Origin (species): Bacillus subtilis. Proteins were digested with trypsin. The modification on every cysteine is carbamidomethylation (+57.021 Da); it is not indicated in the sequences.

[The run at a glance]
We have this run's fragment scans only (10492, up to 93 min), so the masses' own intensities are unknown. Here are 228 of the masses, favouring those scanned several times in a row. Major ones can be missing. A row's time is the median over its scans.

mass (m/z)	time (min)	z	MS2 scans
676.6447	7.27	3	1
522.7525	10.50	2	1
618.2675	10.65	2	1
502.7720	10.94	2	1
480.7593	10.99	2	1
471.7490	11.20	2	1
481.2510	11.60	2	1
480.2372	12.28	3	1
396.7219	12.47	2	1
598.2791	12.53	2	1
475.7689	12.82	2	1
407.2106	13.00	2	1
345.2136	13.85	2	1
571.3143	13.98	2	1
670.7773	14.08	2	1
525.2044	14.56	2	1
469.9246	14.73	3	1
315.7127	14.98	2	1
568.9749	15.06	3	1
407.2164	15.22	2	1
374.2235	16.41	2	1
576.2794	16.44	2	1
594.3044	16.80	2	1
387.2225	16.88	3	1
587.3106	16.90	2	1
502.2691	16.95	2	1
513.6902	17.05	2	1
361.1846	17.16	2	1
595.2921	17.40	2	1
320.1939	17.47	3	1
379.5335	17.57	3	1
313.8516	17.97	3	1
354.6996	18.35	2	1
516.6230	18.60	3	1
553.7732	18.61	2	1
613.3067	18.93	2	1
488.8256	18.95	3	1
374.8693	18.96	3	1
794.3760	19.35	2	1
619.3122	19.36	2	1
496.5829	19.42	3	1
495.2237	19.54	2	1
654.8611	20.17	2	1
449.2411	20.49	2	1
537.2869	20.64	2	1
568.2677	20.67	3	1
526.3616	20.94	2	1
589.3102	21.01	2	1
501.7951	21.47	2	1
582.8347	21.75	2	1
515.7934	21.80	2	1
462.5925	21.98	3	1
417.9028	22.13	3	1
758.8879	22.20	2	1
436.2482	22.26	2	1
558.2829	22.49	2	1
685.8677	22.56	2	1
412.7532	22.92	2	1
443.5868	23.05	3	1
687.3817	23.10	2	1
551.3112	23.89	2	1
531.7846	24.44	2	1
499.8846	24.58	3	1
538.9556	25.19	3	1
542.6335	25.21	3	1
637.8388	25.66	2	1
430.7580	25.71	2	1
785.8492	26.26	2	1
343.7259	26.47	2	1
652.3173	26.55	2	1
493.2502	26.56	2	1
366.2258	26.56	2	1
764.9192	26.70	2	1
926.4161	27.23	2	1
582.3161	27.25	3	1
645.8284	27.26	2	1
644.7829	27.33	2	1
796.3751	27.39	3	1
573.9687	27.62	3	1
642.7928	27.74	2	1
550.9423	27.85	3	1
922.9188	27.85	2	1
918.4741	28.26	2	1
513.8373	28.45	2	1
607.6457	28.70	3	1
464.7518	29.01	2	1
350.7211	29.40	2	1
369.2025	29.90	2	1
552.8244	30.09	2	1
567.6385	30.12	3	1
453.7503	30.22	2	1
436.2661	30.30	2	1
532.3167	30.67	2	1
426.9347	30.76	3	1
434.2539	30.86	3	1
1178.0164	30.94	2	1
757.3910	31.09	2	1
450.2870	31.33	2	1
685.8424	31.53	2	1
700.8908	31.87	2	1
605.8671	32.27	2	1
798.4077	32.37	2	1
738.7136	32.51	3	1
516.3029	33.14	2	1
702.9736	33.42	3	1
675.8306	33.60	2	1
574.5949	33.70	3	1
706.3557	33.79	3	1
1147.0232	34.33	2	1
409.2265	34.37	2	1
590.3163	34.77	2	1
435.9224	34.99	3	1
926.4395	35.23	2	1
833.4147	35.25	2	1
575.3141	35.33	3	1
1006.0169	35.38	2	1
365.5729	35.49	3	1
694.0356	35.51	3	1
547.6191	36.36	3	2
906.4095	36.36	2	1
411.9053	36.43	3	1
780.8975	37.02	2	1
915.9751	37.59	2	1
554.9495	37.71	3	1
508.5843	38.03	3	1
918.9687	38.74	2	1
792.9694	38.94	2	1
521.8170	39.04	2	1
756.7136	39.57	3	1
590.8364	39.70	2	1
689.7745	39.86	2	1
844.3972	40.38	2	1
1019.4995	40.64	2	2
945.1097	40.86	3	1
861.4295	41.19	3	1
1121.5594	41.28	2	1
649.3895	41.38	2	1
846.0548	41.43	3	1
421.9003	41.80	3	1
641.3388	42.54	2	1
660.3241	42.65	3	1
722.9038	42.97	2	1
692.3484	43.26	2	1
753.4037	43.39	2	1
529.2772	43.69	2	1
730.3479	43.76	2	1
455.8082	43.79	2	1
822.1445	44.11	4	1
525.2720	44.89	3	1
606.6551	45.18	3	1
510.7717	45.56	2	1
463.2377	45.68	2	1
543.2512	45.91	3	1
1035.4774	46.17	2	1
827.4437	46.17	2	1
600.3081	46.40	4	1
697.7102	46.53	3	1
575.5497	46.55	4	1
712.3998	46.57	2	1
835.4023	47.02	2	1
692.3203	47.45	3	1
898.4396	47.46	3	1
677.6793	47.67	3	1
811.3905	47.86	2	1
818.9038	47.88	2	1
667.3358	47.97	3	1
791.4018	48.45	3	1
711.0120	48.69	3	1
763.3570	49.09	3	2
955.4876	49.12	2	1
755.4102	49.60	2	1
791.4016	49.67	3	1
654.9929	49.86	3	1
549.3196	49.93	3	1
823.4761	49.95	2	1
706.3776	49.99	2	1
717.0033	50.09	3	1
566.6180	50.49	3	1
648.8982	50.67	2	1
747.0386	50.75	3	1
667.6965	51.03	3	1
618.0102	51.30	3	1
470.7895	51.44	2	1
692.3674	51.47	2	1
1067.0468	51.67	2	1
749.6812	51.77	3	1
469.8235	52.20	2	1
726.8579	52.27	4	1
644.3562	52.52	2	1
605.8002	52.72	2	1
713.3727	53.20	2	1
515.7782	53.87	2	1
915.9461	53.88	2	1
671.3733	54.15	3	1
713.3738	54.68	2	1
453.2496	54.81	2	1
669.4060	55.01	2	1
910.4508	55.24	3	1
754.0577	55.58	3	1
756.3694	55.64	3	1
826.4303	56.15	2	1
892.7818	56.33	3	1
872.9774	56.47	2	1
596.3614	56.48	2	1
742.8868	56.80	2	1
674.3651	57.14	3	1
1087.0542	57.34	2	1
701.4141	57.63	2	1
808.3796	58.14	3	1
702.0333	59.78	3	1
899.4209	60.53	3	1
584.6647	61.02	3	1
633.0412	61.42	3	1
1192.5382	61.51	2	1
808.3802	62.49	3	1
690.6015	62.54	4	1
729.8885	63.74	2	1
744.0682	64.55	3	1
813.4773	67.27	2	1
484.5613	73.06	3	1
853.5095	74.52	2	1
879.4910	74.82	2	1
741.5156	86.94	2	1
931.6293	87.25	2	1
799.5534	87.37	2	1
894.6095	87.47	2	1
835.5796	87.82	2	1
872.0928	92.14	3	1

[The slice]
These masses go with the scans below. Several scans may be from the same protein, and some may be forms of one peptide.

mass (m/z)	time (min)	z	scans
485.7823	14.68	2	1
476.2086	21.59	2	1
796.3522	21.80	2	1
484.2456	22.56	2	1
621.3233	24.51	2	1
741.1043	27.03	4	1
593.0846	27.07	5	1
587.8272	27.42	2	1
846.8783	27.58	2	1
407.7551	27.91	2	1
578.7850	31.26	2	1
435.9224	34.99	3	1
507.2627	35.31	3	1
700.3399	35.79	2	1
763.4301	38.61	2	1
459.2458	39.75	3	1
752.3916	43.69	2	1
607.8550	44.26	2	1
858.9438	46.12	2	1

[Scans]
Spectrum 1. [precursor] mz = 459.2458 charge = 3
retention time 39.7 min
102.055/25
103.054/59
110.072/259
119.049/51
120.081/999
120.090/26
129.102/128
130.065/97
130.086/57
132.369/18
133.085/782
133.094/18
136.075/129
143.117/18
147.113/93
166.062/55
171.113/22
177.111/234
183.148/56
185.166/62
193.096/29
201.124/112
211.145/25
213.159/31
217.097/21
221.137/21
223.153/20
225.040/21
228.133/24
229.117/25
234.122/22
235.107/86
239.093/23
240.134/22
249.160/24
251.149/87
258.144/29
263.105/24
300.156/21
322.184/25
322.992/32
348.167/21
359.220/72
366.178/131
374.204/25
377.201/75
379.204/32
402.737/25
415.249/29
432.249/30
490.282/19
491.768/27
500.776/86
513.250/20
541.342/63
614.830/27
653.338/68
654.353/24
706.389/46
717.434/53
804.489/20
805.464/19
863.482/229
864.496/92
Call: FDIHPIYITEK (confidence 0.99)
Labelled peaks: immonium F (120.081), immonium H (110.072), y7 (863.482), internal-DIH (366.178), immonium Y (136.075), y1-H2O (129.102), internal-DI-CO (201.124), y1 (147.113), internal-IH (251.149), a2 (235.107), y8++ (500.776), y3 (377.201), y5 (653.338), y1-NH3 (130.086), internal-PI-CO (183.148), y7++ (432.249), y2-H2O (258.144), y8-H2O++ (491.768), y10++ (614.830), internal-PI (211.145), internal-DI (229.117), internal-PIY (374.204), immonium E (102.055), b2 (263.105), b4 (513.250), internal-IH-CO (223.153), y4 (490.282)

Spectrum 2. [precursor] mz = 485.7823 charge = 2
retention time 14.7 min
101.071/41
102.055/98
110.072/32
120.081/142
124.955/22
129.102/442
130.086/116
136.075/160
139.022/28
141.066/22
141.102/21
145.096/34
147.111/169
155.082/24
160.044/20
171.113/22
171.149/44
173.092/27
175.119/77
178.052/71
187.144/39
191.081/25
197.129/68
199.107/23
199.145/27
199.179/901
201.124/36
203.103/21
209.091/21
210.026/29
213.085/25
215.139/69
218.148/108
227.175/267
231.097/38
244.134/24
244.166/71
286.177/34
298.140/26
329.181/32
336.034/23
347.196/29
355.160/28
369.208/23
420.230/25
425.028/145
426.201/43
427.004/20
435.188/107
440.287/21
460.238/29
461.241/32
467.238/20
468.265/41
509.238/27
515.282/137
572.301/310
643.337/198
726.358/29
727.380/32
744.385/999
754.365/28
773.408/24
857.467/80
Call: IITAGPAEAK (confidence 0.99)
Labelled peaks: y8 (744.385), a2 (199.179), y1-H2O (129.102), y6 (572.301), b2 (227.175), y7 (643.337), y1 (147.111), y5 (515.282), y1-NH3 (130.086), y2 (218.148), immonium E (102.055), y9 (857.467), internal-IT (215.139), internal-IT-H2O (197.129), internal-IT-CO (187.144), y2-NH3 (201.124), internal-ITA (286.177), internal-TA-CO (145.096), y3-H2O (329.181), y3 (347.196), internal-GPAE (355.160), internal-TA (173.092), internal-PAE (298.140), y9-H2O++ (420.230), internal-GP (155.082)

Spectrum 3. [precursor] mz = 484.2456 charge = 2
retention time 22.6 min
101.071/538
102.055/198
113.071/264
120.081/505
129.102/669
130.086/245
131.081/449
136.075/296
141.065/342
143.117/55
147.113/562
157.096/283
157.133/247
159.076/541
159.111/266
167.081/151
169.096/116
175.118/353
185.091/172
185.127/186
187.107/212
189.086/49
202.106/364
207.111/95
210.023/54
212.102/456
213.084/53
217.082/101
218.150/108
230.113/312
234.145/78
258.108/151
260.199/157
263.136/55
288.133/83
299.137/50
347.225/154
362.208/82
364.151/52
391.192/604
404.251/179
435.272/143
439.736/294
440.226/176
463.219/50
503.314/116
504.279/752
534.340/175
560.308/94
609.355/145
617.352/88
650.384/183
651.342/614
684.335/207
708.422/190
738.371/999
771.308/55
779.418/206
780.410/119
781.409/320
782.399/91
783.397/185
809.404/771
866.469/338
Call: GTASFLSER (confidence 0.99)
Labelled peaks: y6 (738.371), y7 (809.404), y4 (504.279), y5 (651.342), y3 (391.192), b2 (159.076), immonium F (120.081), b3-H2O (212.102), a2 (131.081), y1 (175.118), b2-H2O (141.065), b3 (230.113), immonium E (102.055), internal-SE (217.082), b4-H2O (299.137), internal-SE-CO (189.086)
Further peaks fit a co-eluting peptide: VSEFVSVAK, 2+, precursor 483.27. Ions: y1 (147.113), b2 (187.107), y2 (218.150), y4 (404.251), b4 (463.219), y5 (503.314), y6 (650.384)

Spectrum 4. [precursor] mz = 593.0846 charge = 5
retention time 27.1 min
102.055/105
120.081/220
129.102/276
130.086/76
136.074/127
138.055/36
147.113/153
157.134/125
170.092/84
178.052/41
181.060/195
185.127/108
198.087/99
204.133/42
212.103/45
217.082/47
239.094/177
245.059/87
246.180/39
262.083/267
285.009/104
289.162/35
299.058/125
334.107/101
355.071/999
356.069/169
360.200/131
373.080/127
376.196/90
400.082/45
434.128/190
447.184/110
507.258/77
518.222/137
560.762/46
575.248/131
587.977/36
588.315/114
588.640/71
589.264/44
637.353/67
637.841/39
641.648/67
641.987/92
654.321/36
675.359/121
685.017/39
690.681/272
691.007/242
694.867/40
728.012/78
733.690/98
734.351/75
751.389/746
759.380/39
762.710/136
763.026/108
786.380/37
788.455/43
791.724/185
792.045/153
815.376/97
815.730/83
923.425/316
Call: LAM(ox)DAASSEFYNKEDGKYHLSGEGVVK (confidence 0.99)
Labelled peaks: y1-H2O (129.102), y18+++ (690.681), immonium F (120.081), y21+++ (791.724), y1 (147.113), b5 (518.222), y20+++ (762.710), immonium Y (136.074), a2 (157.134), y7 (675.359), b4 (447.184), b2 (185.127), b20+++ (763.026), immonium E (102.055), internal-AM(ox)D (334.107), y19+++ (733.690), y17+++ M+1 (641.987), y1-NH3 (130.086), y12++ (637.353), y17+++ (641.648), b6 (589.264), y8 (788.455), y13++ (694.867), y14++ (759.380), y2 (246.180)

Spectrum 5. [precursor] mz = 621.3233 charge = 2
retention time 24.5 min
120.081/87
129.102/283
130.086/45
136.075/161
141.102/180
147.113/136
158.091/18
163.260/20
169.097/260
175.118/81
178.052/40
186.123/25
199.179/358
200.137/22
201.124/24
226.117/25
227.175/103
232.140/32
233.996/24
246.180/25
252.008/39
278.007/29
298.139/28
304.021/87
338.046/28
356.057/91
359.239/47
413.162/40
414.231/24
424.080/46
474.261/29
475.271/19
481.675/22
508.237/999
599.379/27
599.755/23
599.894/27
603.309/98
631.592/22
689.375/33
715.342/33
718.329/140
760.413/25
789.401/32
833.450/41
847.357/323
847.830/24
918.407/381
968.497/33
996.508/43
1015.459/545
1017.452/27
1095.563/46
Call: LIPAEDEDIAR (confidence 0.99)
Labelled peaks: y9++ (508.237), y9 (1015.459), y8 (918.407), a2 (199.179), internal-PA (169.097), internal-PA-CO (141.102), y6 (718.329), b2 (227.175), y5 (603.309), y1 (175.118), y3 (359.239), internal-PAED (413.162), y4 (474.261), internal-PAE (298.139), y1-NH3 (158.091)

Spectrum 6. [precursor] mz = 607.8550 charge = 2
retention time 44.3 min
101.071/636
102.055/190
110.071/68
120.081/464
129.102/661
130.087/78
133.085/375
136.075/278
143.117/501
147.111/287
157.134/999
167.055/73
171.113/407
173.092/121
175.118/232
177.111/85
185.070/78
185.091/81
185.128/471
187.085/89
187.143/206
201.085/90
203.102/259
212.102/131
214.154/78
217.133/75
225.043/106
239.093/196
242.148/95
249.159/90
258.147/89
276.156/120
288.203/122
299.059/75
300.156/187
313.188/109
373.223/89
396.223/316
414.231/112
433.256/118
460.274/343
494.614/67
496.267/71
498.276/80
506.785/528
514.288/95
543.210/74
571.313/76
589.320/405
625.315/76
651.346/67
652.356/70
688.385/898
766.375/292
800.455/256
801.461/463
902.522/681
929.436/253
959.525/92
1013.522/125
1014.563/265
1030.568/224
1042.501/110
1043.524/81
Call: ALQTIVEAIEK (confidence 0.99)
Labelled peaks: a2 (157.134), y6 (688.385), y8 (902.522), y1-H2O (129.102), immonium Q (101.071), y9-H2O++ (506.785), b2 (185.128), y7 (801.461), y5 (589.320), y4 (460.274), b4-H2O (396.223), y1 (147.111), y9 (1030.568), immonium E (102.055), internal-VEA (300.156), internal-EA-CO (173.092), y2 (276.156), b4 (414.231), b3 (313.188), internal-LQ (242.148), internal-EA (201.085), y2-H2O (258.147), y1-NH3 (130.087), internal-LQ-CO (214.154), y5-H2O (571.313)

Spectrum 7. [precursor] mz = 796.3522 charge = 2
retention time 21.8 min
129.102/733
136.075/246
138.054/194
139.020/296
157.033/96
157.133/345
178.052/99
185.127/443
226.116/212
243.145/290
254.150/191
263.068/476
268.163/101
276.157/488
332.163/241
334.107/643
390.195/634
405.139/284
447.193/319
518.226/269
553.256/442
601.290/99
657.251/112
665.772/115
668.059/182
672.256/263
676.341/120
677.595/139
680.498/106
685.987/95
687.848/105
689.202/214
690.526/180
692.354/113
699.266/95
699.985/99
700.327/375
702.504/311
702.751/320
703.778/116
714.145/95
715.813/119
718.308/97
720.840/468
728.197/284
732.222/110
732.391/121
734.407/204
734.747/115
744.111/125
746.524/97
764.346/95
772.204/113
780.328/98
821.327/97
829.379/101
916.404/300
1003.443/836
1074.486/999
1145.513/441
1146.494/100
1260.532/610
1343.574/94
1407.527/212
Against scan 4, this peptide measures about 1369.70 Da lighter. Shared peaks include scan 4's b2, b4 and b5.
Call: LAM(ox)DAASSEFYNKE (confidence 0.99)
Labelled peaks: y9 (1074.486), y8 (1003.443), internal-AM(ox)D (334.107), y3 (390.195), y11 (1260.532), y2 (276.157), internal-M(ox)D (263.068), b2 (185.127), y4 (553.256), y10 (1145.513), y5 (700.327), a2 (157.133), b4 (447.193), y7 (916.404), internal-NK (243.145), b5 (518.226), immonium Y (136.075), b3 (332.163), b3-CH4SO (268.163), y6 (829.379), p-CH4SO++ (764.346), y12-CH4SO (1343.574)

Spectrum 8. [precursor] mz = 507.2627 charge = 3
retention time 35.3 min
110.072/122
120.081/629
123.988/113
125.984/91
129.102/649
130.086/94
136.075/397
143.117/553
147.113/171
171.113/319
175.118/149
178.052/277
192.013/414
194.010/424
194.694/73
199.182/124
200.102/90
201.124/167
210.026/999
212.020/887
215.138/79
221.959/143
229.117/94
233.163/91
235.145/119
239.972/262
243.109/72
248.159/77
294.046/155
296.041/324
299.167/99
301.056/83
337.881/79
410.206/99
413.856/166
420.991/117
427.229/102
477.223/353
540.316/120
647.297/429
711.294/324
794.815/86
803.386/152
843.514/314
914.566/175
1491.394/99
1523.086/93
Call: LGANAILGVSM(ox)ACAR (confidence 0.90)
Labelled peaks: a2 (143.117), y6-CH4SO (647.297), y4 (477.223), y6 (711.294), b2 (171.113), y8-CH4SO (803.386), y1 (175.118), b6 (540.316), b5 (427.229), b5-NH3 (410.206)

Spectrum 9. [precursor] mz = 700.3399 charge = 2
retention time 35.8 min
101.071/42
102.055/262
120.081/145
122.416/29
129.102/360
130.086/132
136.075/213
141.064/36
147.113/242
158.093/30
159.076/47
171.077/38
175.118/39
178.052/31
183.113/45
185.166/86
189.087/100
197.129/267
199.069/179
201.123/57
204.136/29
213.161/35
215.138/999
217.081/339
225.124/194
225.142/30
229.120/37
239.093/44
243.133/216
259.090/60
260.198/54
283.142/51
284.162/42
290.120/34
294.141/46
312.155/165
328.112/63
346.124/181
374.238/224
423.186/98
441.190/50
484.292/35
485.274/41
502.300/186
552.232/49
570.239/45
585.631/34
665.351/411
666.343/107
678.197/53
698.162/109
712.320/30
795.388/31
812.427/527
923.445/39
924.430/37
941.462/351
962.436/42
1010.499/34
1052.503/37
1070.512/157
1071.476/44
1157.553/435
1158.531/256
Call: ELSEEFYQNLK (confidence 0.99)
Labelled peaks: a2 (215.138), y6 (812.427), y9 (1157.553), y5 (665.351), y1-H2O (129.102), y7 (941.462), internal-SE (217.081), a1 (102.055), y1 (147.113), y3 (374.238), b2 (243.133), immonium Y (136.075), b2-H2O (225.124), y4 (502.300), internal-SEE (346.124), internal-SE-H2O (199.069), b3-H2O (312.155), y8 (1070.512), immonium F (120.081), y1-NH3 (130.086), internal-SE-CO (189.087), internal-SEE-H2O (328.112), internal-EE (259.090), internal-LS (201.123), y2 (260.198), b4-H2O (441.190), b5-H2O (570.239), internal-LS-H2O (183.113), immonium Q (101.071), y4-NH3 (485.274), y7-H2O (923.445), y8-H2O (1052.503), y7-NH3 (924.430), y6-NH3 (795.388)

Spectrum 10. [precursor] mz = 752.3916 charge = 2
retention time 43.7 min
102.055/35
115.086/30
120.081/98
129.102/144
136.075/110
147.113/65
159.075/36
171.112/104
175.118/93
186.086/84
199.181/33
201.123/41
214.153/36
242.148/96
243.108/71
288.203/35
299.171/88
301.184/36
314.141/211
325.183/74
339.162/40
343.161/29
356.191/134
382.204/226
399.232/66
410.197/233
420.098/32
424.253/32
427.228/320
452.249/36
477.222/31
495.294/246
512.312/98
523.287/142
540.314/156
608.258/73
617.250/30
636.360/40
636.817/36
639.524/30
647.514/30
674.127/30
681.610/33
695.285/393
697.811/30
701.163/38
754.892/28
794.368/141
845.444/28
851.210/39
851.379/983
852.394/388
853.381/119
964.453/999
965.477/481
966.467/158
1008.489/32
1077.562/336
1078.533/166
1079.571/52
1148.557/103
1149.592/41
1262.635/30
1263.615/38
Relative to scan 8, the neutral mass is about 16.00 Da lighter. Recurring here: that scan's b2, b5, b6, y1 and y4. Moved by the same mass: scan 8's y6 to 695.285.
Call: LGANAILGVSMACAR (confidence 0.99)
Labelled peaks: y9 (964.453), y8 (851.379), y6 (695.285), y10 (1077.562), b5 (427.228), b5-NH3 (410.197), internal-GANA (314.141), b6 (540.314), b6-NH3 (523.287), y7 (794.368), b4 (356.191), b2 (171.112), b3 (242.148), y1 (175.118), internal-NAI (299.171), internal-AN (186.086), y5 (608.258), internal-GAN (243.108), a5 (399.232), b4-NH3 (339.162), b7-NH3 (636.360), a3 (214.153), y4 (477.222), y12 (1262.635)

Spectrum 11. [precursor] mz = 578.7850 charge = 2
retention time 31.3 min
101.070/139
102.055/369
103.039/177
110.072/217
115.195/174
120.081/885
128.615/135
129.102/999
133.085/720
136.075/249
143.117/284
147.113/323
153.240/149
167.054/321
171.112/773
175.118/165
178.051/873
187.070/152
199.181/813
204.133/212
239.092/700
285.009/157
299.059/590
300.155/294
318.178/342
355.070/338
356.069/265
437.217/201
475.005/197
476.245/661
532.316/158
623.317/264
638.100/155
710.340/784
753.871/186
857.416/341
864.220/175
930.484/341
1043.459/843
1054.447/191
Call: IGEFSFSANGK (confidence 0.99)
Labelled peaks: y1-H2O (129.102), immonium F (120.081), y10 (1043.459), y7 (710.340), b2 (171.112), y5 (476.245), immonium E (102.055), y3 (318.178), y8 (857.416), y1 (147.113), b3 (300.155), a2 (143.117), y6 (623.317), y2 (204.133)

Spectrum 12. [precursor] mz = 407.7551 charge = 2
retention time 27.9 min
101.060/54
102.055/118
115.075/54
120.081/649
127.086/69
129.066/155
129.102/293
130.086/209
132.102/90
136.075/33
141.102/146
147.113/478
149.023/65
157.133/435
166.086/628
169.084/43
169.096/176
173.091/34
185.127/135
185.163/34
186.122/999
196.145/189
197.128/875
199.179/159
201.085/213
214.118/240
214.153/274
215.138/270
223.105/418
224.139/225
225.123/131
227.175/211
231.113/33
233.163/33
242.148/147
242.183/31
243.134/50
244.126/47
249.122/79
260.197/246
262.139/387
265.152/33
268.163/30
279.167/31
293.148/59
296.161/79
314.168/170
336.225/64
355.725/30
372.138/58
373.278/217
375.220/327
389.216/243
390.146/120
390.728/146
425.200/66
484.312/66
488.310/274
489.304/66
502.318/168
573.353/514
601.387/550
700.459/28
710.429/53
Call: NVLLIDK (confidence 0.99)
Labelled peaks: a2 (186.122), y5 (601.387), y1 (147.113), y2 (262.139), y3 (375.220), y1-H2O (129.102), y4 (488.310), b2 (214.118), y1-NH3 (130.086), y2-H2O (244.126), y6 (700.459)

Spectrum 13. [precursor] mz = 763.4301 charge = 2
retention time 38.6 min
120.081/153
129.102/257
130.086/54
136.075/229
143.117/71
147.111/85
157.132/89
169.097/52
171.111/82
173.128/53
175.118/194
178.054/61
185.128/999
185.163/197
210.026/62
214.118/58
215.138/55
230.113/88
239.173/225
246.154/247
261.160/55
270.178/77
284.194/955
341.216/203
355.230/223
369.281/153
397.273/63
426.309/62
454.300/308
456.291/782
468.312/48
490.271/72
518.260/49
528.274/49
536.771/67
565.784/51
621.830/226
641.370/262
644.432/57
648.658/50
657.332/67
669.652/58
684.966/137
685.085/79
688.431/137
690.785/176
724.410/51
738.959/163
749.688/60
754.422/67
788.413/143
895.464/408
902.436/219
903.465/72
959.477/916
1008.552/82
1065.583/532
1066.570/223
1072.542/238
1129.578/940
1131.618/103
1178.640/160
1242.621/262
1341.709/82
Call: IAVIGLGNM(ox)GQPIAR (confidence 0.99)
Labelled peaks: b2 (185.128), b3 (284.194), y11 (1129.578), y9 (959.477), y4 (456.291), y9-CH4SO (895.464), b5 (454.300), y6 (641.370), y2 (246.154), y10 (1072.542), y12++ (621.830), y8 (902.436), internal-AVIG (341.216), y1 (175.118), a4 (369.281), y7 (788.413), a2 (157.132), internal-AV (171.111), y10-CH4SO (1008.552), y13 (1341.709), internal-VIG (270.178), internal-AV-CO (143.117), y10++ (536.771), p-H2O++ (754.422), b4 (397.273), y7-CH4SO (724.410), y10-NH3++ (528.274)

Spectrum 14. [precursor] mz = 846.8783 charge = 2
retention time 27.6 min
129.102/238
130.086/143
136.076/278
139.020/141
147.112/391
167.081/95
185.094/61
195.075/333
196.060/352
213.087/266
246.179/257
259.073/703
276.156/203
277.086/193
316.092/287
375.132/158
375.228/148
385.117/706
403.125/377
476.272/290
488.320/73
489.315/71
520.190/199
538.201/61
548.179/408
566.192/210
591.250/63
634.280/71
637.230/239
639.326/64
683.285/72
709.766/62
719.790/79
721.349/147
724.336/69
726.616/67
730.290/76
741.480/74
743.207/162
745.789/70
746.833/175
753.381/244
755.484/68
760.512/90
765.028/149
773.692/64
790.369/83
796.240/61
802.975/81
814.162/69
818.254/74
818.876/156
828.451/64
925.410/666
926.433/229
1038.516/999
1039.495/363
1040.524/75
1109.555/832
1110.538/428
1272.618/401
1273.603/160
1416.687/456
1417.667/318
Call: unidentified

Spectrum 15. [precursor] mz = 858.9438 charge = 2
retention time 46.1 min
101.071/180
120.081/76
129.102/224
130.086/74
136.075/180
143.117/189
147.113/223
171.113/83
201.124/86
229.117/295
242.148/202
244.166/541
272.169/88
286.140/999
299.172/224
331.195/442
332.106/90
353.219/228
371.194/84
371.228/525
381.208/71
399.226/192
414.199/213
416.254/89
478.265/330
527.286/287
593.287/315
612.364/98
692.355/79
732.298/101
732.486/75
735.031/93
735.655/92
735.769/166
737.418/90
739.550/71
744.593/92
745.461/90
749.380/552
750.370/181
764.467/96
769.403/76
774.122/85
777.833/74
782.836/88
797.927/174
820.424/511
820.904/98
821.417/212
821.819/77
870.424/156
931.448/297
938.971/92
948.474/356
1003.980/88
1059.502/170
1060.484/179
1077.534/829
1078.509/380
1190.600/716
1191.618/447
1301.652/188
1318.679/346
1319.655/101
Call: LDGLQLEQAGVDFSPK (confidence 0.99)
Labelled peaks: b3 (286.140), y10 (1077.534), y11 (1190.600), y7 (749.380), y2 (244.166), a4 (371.228), y8 (820.424), y3 (331.195), y9 (948.474), y12 (1318.679), y4 (478.265), y5 (593.287), y9-NH3 (931.448), b2 (229.117), b5 (527.286), internal-GLQ (299.172), y1-H2O (129.102), y1 (147.113), internal-DGLQ (414.199), internal-LQ (242.148), b4 (399.226), internal-GL-CO (143.117), y12-NH3 (1301.652), immonium Q (101.071), y10-NH3 (1060.484), y10-H2O (1059.502), a2 (201.124), internal-QLE (371.194), internal-GL (171.113), y6 (692.355), immonium F (120.081), b7 (769.403), y1-NH3 (130.086), b4-H2O (381.208)

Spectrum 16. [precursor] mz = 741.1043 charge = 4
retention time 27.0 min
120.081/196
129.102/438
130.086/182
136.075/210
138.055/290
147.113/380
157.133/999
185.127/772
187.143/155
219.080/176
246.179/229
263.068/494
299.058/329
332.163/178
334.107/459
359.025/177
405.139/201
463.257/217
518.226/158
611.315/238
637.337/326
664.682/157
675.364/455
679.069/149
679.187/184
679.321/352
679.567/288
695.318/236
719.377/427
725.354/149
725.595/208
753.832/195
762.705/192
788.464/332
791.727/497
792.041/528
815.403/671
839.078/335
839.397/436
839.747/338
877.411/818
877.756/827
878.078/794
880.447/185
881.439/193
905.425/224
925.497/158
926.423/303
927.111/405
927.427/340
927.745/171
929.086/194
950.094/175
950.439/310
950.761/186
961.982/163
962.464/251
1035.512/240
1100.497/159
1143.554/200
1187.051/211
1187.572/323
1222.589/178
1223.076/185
The same neutral mass as scan 4, at another charge and at about the same time. Shared peaks include that scan's b2, b5, y1, y2, y7, y8, y20+++ and y21+++.
Call: LAM(ox)DAASSEFYNKEDGKYHLSGEGVVK (confidence 0.99)
Labelled peaks: a2 (157.133), y24+++ (877.411), b2 (185.127), y22+++ (815.403), b21+++ (792.041), y21+++ (791.727), internal-M(ox)D (263.068), internal-AM(ox)D (334.107), y7 (675.364), y1-H2O (129.102), y1 (147.113), y23+++ (839.078), y8 (788.464), y12++ (637.337), y25+++ (926.423), y18++ (1035.512), y2 (246.179), y9++ (463.257), y21++ (1187.051), immonium Y (136.075), y20++ (1143.554), immonium F (120.081), y20+++ (762.705), y16++ (880.447), y1-NH3 (130.086), b3 (332.163), y22++ (1222.589), internal-AM(ox) (219.080), y26+++ (950.094), y17++ (961.982), y9 (925.497), b5 (518.226)

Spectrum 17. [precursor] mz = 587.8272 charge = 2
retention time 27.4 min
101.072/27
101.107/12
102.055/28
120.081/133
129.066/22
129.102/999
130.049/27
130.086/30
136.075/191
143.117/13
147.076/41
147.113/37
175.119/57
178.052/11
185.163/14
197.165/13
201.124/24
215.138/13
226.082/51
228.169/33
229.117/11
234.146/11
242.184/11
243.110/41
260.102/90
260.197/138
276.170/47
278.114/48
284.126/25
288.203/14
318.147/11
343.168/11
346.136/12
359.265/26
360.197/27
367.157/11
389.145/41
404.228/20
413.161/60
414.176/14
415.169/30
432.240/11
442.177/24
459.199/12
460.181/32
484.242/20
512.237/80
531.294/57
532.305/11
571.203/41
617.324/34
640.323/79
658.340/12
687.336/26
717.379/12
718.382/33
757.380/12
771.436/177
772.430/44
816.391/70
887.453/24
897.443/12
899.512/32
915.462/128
Call: AGFKPGEEVKL (confidence 0.99)
Labelled peaks: y7 (771.436), y2 (260.197), immonium F (120.081), b9 (915.462), internal-PGEEV (512.237), b8 (816.391), y8 (899.512), immonium E (102.055), a2 (101.072), y3 (359.265), b7 (687.336), internal-PGE (284.126), b2 (129.066), b4 (404.228), b9-H2O (897.443), immonium K (101.107)

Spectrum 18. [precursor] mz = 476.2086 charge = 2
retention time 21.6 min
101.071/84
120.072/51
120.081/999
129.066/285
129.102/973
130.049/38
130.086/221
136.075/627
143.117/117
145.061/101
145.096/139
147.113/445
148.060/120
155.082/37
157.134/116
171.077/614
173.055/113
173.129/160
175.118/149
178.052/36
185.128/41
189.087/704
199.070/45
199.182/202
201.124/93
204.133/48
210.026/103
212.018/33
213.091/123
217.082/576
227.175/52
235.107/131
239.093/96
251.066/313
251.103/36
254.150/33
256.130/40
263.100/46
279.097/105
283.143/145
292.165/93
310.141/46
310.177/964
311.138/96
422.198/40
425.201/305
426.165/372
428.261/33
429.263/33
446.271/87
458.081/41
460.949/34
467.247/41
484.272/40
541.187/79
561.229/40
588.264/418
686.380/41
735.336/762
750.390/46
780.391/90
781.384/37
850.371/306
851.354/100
Call: TDFYDYK (confidence 0.99)
Labelled peaks: immonium F (120.081), y1-H2O (129.102), y2 (310.177), y5 (735.336), a2 (189.087), immonium Y (136.075), b2 (217.082), y1 (147.113), y4 (588.264), internal-DFY (426.165), y6 (850.371), y3 (425.201), y1-NH3 (130.086), internal-FY-CO (283.143), internal-YD (279.097), internal-FY (311.138), y2-H2O (292.165), b2-H2O (199.070), internal-YD-CO (251.103)

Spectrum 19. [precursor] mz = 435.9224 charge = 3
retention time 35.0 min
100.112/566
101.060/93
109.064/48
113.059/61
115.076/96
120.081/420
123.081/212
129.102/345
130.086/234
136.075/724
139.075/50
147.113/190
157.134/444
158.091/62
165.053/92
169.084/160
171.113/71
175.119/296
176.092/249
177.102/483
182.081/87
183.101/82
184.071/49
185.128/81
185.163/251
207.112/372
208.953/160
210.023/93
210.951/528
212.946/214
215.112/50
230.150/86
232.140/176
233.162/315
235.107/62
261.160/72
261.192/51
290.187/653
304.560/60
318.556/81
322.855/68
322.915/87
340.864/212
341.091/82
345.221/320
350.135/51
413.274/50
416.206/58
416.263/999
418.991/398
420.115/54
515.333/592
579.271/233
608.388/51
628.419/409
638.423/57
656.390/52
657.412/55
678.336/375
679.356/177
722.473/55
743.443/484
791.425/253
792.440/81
Call: TKADYVLVAIGR (confidence 0.99)
Labelled peaks: y4 (416.263), immonium Y (136.075), y5 (515.333), y6 (628.419), b6 (678.336), y3 (345.221), y1 (175.119), b7 (791.425), b5 (579.271), y2 (232.140), b2 (230.150), y1-NH3 (158.091), b4 (416.206), internal-ADY (350.135), y2-NH3 (215.112)

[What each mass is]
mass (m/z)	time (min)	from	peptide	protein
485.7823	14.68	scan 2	IITAGPAEAK	yfjR
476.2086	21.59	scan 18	TDFYDYK	ddl
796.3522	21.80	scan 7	LAM(ox)DAASSEFYNKE	eno
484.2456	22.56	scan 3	GTASFLSER	acoL
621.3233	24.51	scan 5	LIPAEDEDIAR	acoL
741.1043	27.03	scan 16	LAM(ox)DAASSEFYNKEDGKYHLSGEGVVK	eno
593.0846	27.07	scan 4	LAM(ox)DAASSEFYNKEDGKYHLSGEGVVK	eno
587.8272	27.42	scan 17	AGFKPGEEVKL	eno
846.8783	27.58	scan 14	unknown	-
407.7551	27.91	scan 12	NVLLIDK	acoL
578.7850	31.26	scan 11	IGEFSFSANGK	acoL
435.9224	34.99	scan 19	TKADYVLVAIGR	acoL
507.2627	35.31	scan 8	LGANAILGVSM(ox)ACAR	eno
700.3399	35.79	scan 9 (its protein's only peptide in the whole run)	ELSEEFYQNLK	argB (rests on one peptide)
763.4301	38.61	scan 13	IAVIGLGNM(ox)GQPIAR	yfjR
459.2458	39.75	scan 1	FDIHPIYITEK	ddl
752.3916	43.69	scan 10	LGANAILGVSMACAR	eno
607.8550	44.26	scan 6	ALQTIVEAIEK	eno
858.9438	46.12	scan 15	LDGLQLEQAGVDFSPK	acoL

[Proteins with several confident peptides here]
- Scans 1 and 18: 2 peptides of D-alanine--D-alanine ligase (ddl, P96612). These scans cover residues 28-38 and 242-248 of its 354 residues.
- Scans 2 and 13: 2 peptides of Uncharacterized oxidoreductase YfjR (yfjR, O34969). These scans cover residues 3-17 and 134-143 of its 286 residues.
- Scans 3, 5, 11, 12, 15 and 19: 6 peptides of Dihydrolipoyl dehydrogenase (acoL, O34324). These scans cover residues 25-31, 110-118, 205-215, 255-266, 270-285 and 368-378 of its 458 residues.
- Scans 4, 6, 7, 8, 10, 16 and 17: 5 peptides of Enolase (eno, P37869). These scans cover residues 106-120 and 218-265 of its 430 residues.